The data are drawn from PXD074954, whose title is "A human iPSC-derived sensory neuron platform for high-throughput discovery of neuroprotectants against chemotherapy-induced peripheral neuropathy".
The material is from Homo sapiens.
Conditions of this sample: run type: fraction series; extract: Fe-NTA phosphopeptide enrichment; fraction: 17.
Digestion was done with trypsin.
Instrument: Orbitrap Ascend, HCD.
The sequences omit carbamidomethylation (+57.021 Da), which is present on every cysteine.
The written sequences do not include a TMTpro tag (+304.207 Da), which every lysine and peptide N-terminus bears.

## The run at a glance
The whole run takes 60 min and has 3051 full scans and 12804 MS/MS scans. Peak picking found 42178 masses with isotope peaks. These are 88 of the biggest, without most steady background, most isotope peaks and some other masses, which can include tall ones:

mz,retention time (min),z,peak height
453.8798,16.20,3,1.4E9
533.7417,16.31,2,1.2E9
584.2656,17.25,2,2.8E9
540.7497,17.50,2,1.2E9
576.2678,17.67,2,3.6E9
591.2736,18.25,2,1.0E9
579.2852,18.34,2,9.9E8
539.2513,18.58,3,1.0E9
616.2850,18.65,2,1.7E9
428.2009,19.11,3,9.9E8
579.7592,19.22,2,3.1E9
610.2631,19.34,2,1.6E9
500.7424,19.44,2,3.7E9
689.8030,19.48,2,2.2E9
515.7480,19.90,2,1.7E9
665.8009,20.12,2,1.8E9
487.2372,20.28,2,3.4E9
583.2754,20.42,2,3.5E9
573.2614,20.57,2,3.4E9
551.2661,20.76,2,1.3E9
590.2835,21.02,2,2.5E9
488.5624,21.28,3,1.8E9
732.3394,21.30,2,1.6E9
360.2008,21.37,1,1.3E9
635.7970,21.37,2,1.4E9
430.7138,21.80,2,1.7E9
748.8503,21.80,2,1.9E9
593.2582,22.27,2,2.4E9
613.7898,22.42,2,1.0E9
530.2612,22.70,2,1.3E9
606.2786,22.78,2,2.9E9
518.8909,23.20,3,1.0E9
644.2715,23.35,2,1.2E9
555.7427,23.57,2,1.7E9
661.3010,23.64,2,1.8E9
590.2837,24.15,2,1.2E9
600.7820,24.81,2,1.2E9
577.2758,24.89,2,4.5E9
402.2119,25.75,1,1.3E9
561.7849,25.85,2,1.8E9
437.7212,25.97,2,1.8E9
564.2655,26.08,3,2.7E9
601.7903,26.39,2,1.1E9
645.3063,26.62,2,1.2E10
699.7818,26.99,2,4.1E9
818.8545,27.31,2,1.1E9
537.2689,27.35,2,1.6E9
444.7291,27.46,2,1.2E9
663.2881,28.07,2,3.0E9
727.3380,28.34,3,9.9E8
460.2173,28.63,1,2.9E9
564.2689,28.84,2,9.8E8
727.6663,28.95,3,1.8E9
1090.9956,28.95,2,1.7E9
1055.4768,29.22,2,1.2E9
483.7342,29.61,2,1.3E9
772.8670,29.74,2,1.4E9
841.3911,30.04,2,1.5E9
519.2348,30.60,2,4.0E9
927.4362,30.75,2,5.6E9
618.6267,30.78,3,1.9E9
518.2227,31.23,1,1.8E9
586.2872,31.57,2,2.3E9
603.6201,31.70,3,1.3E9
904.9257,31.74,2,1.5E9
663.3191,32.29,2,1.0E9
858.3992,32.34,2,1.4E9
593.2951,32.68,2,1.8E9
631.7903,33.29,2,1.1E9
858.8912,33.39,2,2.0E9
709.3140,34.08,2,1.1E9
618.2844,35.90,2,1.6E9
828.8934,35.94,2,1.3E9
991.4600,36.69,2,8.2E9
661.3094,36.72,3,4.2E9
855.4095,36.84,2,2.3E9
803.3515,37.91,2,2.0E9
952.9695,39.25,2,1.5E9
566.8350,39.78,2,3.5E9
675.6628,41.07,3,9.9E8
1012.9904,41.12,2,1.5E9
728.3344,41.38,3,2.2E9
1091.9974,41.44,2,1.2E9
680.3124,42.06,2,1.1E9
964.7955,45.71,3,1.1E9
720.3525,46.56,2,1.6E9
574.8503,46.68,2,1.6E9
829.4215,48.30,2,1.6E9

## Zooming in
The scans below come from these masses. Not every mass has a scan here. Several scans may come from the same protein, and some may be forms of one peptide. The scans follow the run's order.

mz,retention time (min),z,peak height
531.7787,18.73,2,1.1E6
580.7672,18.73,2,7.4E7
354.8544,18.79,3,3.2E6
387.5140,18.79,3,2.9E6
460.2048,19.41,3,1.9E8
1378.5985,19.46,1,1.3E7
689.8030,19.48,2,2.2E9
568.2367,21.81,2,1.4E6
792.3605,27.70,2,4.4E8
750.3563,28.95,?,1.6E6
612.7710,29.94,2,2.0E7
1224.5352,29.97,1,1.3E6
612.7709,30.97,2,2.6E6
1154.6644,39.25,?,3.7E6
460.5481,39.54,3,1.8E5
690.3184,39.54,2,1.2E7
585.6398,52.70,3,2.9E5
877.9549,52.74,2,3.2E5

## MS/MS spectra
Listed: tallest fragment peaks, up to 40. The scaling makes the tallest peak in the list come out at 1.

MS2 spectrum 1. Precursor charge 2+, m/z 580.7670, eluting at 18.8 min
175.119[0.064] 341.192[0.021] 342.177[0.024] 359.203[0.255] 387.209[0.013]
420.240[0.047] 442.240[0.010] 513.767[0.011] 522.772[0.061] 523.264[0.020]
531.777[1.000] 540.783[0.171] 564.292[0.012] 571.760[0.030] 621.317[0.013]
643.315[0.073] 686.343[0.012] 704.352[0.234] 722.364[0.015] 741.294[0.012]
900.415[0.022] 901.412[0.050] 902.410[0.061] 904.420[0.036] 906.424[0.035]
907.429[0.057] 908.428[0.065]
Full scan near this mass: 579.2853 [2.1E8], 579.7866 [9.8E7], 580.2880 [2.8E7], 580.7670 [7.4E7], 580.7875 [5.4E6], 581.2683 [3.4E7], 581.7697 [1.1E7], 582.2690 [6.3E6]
Peak assignments: 175.119 -> y1, 359.203 -> y3, 741.294 -> y7, 420.240 -> b1, 564.292 -> b3, 621.317 -> b4, 341.192 -> y3-H2O, 342.177 -> y3-NH3, 442.240 -> y4-H3PO4, 643.315 -> y7-H3PO4, 704.352 -> b5-H3PO4, 531.777 -> precursor-H3PO4^2, 571.760 -> precursor-H2O^2
Top candidate: DGSGT(ph)PSR
Certainty: 95%
Protein: Serine/arginine repetitive matrix protein 2 (SRRM2, Q9UQ35)

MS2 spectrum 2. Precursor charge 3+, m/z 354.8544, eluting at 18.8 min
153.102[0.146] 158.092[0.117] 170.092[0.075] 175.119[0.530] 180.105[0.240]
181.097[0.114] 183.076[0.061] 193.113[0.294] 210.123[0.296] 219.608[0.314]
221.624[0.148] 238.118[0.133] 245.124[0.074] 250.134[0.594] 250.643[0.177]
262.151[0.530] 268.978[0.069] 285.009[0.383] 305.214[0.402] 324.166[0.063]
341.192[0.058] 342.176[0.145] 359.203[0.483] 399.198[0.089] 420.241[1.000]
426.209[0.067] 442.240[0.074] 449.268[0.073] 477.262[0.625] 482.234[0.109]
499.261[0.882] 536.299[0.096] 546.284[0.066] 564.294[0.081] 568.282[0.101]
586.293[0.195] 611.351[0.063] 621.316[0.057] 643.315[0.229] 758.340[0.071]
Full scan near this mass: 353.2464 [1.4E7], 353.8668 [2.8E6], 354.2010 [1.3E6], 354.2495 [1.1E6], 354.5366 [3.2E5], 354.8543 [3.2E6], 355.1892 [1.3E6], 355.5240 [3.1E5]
Compared with scan 1, this peptide measures about 97.98 Da lighter. Shared peaks include that scan's b1, b3, b4, y1 and y3. Shifted by that mass: that scan's y7 to 643.315.
Peak assignments: 175.119 -> y1, 262.151 -> y2, 359.203 -> y3, 180.105 -> y3^2, 442.240 -> y4, 221.624 -> y4^2, 499.261 -> y5, 250.134 -> y5^2, 586.293 -> y6, 643.315 -> y7, 420.241 -> b1, 477.262 -> b2, 564.294 -> b3, 621.316 -> b4, 158.092 -> y1-NH3, 245.124 -> y2-NH3, 341.192 -> y3-H2O, 342.176 -> y3-NH3, 482.234 -> y5-NH3, 568.282 -> y6-H2O, 546.284 -> b3-H2O, 449.268 -> a2, 536.299 -> a3, 153.102 -> T(-h2o)P-CO internal, 181.097 -> T(-h2o)P internal, 238.118 -> GT(-h2o)P internal, 305.214 -> cleaved tag
Top candidate: DGSGT(-h2o)PSR
Certainty: 90%
Protein: Serine/arginine repetitive matrix protein 2 (SRRM2, Q9UQ35)

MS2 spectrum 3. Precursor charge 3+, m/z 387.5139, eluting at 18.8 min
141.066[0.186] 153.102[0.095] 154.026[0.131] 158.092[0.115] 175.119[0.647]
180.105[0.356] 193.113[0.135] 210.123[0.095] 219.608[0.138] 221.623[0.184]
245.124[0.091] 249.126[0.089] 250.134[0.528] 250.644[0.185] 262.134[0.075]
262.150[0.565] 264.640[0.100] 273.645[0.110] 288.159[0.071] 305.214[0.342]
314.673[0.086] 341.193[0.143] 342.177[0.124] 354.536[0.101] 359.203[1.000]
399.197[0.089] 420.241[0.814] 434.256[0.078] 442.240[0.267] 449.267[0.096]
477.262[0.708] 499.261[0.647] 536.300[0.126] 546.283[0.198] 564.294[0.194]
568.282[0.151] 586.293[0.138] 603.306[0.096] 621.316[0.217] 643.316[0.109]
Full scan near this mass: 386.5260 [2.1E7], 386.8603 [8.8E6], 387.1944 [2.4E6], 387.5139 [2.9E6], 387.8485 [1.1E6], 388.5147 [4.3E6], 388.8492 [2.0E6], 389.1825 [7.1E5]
Same neutral mass as scan 1, in a different charge state and at about the same time. Shared peaks include scan 1's b1, b3, b4, y1 and y3.
Peak assignments: 175.119 -> y1, 262.150 -> y2, 359.203 -> y3, 180.105 -> y3^2, 420.241 -> b1, 477.262 -> b2, 564.294 -> b3, 621.316 -> b4, 158.092 -> y1-NH3, 245.124 -> y2-NH3, 341.193 -> y3-H2O, 342.177 -> y3-NH3, 442.240 -> y4-H3PO4, 221.623 -> y4-H3PO4^2, 499.261 -> y5-H3PO4, 250.134 -> y5-H3PO4^2, 586.293 -> y6-H3PO4, 643.316 -> y7-H3PO4, 546.283 -> b3-H2O, 603.306 -> b4-H2O, 449.267 -> a2, 536.300 -> a3, 305.214 -> cleaved tag
Top candidate: DGSGT(ph)PSR
Certainty: 99%
Protein: Serine/arginine repetitive matrix protein 2 (SRRM2, Q9UQ35)

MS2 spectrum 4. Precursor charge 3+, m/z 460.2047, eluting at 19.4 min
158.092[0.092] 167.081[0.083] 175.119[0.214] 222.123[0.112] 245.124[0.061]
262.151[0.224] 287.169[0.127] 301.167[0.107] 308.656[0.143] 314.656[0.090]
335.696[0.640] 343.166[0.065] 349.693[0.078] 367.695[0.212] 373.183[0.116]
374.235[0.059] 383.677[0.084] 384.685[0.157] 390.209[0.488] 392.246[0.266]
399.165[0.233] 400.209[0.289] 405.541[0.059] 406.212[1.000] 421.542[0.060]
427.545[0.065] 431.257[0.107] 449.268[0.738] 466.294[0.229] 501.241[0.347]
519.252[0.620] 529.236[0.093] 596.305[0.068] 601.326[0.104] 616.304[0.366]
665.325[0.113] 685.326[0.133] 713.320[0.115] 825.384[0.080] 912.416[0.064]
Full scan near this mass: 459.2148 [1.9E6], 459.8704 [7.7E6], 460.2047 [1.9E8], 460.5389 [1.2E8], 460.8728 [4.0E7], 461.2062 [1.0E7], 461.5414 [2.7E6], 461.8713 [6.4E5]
Peak assignments: 175.119 -> y1, 262.151 -> y2, 390.209 -> y3, 519.252 -> y4, 616.304 -> y5, 308.656 -> y5^2, 392.246 -> b1, 449.268 -> b2, 596.305 -> b3, 158.092 -> y1-NH3, 245.124 -> y2-NH3, 373.183 -> y3-NH3, 501.241 -> y4-H2O, 685.326 -> y6-H3PO4, 343.166 -> y6-H3PO4^2, 431.257 -> b2-H2O, 665.325 -> b4-H3PO4, 427.545 -> precursor-H3PO4^3
Top candidate: SGM(ox)S(ph)PEQSR
Certainty: 99%
Protein: Serine/arginine repetitive matrix protein 2 (SRRM2, Q9UQ35)

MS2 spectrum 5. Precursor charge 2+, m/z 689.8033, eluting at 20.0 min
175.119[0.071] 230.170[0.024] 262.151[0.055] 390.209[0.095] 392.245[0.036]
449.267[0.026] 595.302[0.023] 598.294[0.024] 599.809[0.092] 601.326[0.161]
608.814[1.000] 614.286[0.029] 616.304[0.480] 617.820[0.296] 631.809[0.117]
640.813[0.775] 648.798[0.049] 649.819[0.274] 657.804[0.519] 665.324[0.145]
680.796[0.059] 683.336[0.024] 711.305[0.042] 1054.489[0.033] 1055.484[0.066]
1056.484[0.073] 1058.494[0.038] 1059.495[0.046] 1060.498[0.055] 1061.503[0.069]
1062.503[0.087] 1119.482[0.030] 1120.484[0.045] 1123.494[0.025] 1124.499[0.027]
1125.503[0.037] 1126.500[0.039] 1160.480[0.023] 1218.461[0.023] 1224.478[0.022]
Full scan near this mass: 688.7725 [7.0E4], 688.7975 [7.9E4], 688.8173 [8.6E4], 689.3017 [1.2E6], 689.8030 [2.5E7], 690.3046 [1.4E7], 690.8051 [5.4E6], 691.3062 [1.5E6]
The same neutral mass as scan 4, at another charge. The peaks in common include scan 4's b1, b2, y1, y2, y3 and y5.
Peak assignments: 175.119 -> y1, 262.151 -> y2, 390.209 -> y3, 616.304 -> y5, 392.245 -> b1, 449.267 -> b2, 598.294 -> y5-H2O, 665.324 -> b4-H3PO4, 640.813 -> precursor-H3PO4^2, 657.804 -> precursor-CH4SO^2, 680.796 -> precursor-H2O^2
Top candidate: SGM(ox)S(ph)PEQSR
Certainty: 99%
Protein: Serine/arginine repetitive matrix protein 2 (SRRM2, Q9UQ35)

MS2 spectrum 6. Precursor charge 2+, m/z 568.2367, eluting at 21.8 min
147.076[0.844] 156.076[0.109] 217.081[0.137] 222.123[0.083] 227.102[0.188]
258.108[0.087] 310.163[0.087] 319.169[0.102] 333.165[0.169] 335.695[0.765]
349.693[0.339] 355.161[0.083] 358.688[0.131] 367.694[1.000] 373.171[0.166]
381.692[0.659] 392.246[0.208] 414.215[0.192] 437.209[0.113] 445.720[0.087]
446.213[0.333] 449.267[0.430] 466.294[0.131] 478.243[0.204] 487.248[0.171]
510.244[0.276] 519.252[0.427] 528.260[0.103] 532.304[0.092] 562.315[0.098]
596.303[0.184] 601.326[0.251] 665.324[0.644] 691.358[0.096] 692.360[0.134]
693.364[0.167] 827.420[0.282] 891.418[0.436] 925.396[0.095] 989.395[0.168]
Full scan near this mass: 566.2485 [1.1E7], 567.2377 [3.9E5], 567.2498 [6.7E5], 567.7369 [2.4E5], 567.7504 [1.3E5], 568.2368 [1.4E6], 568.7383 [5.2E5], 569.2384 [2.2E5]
Relative to scan 5, this peptide measures about 243.13 Da lighter. Recurring here: that scan's b1 and b2. Shifted by that mass: that scan's y3 to 147.076 (y1 here), y5 to 373.171 (y3 here).
Peak assignments: 147.076 -> y1, 373.171 -> y3, 392.246 -> b1, 449.267 -> b2, 596.303 -> b3, 989.395 -> b6, 258.108 -> y2-H2O, 355.161 -> y3-H2O, 532.304 -> b3-CH4SO, 665.324 -> b4-H3PO4, 891.418 -> b6-H3PO4, 925.396 -> b6-CH4SO, 519.252 -> precursor-H3PO4^2
Top candidate: SGM(ox)S(ph)PEQ
Certainty: 99%
Protein: Serine/arginine repetitive matrix protein 2 (SRRM2, Q9UQ35)

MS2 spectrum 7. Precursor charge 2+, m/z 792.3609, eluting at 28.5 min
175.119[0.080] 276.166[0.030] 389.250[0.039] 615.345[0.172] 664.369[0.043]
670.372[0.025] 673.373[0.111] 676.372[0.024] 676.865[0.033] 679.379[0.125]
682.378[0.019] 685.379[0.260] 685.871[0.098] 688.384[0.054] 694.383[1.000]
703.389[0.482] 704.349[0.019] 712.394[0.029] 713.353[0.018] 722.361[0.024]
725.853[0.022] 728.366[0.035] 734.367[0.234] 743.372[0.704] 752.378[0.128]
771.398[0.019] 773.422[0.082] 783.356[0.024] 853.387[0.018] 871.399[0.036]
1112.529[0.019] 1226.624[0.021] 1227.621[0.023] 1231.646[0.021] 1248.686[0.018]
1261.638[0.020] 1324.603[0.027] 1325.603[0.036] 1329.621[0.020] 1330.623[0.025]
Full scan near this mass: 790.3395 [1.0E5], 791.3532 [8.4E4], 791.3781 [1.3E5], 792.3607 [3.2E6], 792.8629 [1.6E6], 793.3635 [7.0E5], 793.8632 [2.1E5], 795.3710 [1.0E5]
Peak assignments: 175.119 -> y1, 276.166 -> y2, 389.250 -> y3, 615.345 -> y5, 771.398 -> y7-H3PO4, 871.399 -> b5-H3PO4, 743.372 -> precursor-H3PO4^2, 783.356 -> precursor-H2O^2
Top candidate: S(ph)SRSS(ph)PELTR
Certainty: 60%
Next best: SS(ph)RSS(ph)PELTR (prob. 25%); S(ph)SRS(ph)SPELTR (prob. 5%)
These differ only in where the modification sits.
Protein: Serine/arginine repetitive matrix protein 2 (SRRM2, Q9UQ35)

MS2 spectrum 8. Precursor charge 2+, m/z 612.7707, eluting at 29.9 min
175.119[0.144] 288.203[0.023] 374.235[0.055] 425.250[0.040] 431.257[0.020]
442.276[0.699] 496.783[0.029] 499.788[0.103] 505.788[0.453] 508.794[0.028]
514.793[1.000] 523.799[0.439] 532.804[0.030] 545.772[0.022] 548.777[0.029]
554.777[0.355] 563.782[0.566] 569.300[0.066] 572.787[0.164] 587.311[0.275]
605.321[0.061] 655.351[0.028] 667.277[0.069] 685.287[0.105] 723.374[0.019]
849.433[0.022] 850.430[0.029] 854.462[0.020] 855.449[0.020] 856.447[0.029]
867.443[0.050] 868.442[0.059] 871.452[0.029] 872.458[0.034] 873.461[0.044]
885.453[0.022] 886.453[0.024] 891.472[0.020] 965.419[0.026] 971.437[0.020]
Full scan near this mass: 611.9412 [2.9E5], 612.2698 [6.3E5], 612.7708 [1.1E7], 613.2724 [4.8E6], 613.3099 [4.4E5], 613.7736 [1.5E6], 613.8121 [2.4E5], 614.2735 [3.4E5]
Peak assignments: 175.119 -> y1, 288.203 -> y2, 442.276 -> y4, 425.250 -> y4-NH3, 655.351 -> y7-H3PO4, 431.257 -> b2-H3PO4, 685.287 -> b4-H3PO4, 563.782 -> precursor-H3PO4^2
Top candidate: S(ph)GSS(ph)PGLR
Certainty: 90%
Next best: S(ph)GS(ph)SPGLR (prob. 10%)
These differ only in where the modification sits.
Protein: Serine/arginine repetitive matrix protein 2 (SRRM2, Q9UQ35)

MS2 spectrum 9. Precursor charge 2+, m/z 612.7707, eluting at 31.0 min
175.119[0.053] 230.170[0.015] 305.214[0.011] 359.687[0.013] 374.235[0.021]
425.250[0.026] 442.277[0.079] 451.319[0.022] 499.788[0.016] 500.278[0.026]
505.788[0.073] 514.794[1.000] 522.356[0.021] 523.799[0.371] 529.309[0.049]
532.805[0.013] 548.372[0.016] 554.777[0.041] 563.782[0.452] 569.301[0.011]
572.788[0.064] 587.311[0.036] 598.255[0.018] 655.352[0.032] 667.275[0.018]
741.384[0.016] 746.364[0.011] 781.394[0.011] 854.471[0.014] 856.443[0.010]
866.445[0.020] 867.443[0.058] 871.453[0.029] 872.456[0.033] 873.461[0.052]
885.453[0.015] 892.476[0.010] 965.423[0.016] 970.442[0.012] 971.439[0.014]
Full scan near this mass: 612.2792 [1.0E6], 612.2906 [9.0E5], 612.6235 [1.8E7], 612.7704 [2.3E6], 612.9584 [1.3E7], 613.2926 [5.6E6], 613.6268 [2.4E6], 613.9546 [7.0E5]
Peak assignments: 175.119 -> y1, 442.277 -> y4, 529.309 -> y5, 425.250 -> y4-NH3, 655.352 -> y7-H3PO4, 598.255 -> b3-H3PO4, 563.782 -> precursor-H3PO4^2, 305.214 -> cleaved tag
Top candidate: S(ph)GS(ph)SPGLR
Certainty: 95%
Protein: Serine/arginine repetitive matrix protein 2 (SRRM2, Q9UQ35)

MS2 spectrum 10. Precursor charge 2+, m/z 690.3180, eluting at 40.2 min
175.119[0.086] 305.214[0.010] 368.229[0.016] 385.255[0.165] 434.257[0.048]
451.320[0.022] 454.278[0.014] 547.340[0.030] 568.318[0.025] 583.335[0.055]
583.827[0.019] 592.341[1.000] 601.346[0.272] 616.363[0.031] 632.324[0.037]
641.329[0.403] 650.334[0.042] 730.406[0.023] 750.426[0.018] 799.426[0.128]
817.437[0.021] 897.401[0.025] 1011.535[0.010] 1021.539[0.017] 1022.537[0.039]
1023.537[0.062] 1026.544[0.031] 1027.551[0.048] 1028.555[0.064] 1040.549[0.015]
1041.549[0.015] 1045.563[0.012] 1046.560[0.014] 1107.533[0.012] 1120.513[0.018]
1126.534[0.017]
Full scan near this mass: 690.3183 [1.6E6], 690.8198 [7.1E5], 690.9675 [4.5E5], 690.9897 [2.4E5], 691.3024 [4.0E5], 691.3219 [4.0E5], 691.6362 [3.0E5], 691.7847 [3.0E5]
Peak assignments: 175.119 -> y1, 385.255 -> y3, 434.257 -> b1, 547.340 -> b2, 368.229 -> y3-NH3, 454.278 -> y4-H3PO4, 568.318 -> y5-H3PO4, 616.363 -> b3-H3PO4, 730.406 -> b4-H3PO4, 897.401 -> b5-H3PO4, 1107.533 -> b7-H3PO4, 641.329 -> precursor-H3PO4^2, 305.214 -> cleaved tag
Top candidate: ELS(ph)NS(ph)PLR
Certainty: 99%
Protein: Serine/arginine repetitive matrix protein 2 (SRRM2, Q9UQ35)

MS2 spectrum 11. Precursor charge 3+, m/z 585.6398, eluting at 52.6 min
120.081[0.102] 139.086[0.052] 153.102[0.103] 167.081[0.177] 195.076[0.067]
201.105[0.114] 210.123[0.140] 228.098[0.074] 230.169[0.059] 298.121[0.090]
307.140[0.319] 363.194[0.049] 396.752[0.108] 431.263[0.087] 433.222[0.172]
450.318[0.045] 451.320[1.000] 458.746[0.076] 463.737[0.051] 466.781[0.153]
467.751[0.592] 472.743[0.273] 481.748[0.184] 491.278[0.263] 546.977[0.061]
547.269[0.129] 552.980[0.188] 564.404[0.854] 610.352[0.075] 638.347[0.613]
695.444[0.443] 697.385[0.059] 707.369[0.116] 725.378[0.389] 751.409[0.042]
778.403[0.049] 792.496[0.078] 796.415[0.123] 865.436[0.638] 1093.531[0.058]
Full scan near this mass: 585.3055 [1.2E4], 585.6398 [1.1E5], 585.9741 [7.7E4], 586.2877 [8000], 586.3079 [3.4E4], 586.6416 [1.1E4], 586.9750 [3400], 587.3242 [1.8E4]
Peak assignments: 451.320 -> y1, 564.404 -> y2, 695.444 -> y3, 792.496 -> y4, 396.752 -> y4^2, 491.278 -> b2, 638.347 -> b3, 725.378 -> b4, 796.415 -> b5, 431.263 -> y5-H3PO4^2, 466.781 -> y6-H3PO4^2, 707.369 -> b4-H2O, 778.403 -> b5-H2O, 865.436 -> b6-H3PO4, 1093.531 -> b8-H3PO4, 610.352 -> a3, 697.385 -> a4, 552.980 -> precursor-H3PO4^3, 120.081 -> Imm-F
Top candidate: GEFSAS(ph)PMLK
Certainty: 99%
Protein: Serine/arginine repetitive matrix protein 2 (SRRM2, Q9UQ35)

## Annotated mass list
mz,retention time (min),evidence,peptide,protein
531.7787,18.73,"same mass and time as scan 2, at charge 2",DGSGT(-h2o)PSR,SRRM2
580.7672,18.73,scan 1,DGSGT(ph)PSR,SRRM2
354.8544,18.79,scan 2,DGSGT(-h2o)PSR,SRRM2
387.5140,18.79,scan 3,DGSGT(ph)PSR,SRRM2
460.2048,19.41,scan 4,SGM(ox)S(ph)PEQSR,SRRM2
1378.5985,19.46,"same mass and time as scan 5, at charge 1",SGM(ox)S(ph)PEQSR,SRRM2
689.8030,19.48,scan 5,SGM(ox)S(ph)PEQSR,SRRM2
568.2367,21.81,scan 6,SGM(ox)S(ph)PEQ,SRRM2
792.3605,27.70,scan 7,S(ph)SRSS(ph)PELTR (site uncertain),SRRM2
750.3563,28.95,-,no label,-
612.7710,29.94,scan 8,S(ph)GSS(ph)PGLR (site uncertain),SRRM2
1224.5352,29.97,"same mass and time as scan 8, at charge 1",S(ph)GSS(ph)PGLR (site uncertain),SRRM2
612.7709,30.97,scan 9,S(ph)GS(ph)SPGLR,SRRM2
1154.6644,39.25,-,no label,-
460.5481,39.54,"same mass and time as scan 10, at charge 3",ELS(ph)NS(ph)PLR,SRRM2
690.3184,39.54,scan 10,ELS(ph)NS(ph)PLR,SRRM2
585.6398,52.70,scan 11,GEFSAS(ph)PMLK,SRRM2
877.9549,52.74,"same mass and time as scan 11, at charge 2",GEFSAS(ph)PMLK,SRRM2

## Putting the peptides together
- Scans 1, 2, 3, 4, 5, 6, 7, 8, 9, 10 and 11: 7 peptides of Serine/arginine repetitive matrix protein 2 (SRRM2, Q9UQ35). These scans cover residues 1119-1137, 1316-1323, 1441-1456 and 1690-1699 of its 2752 residues.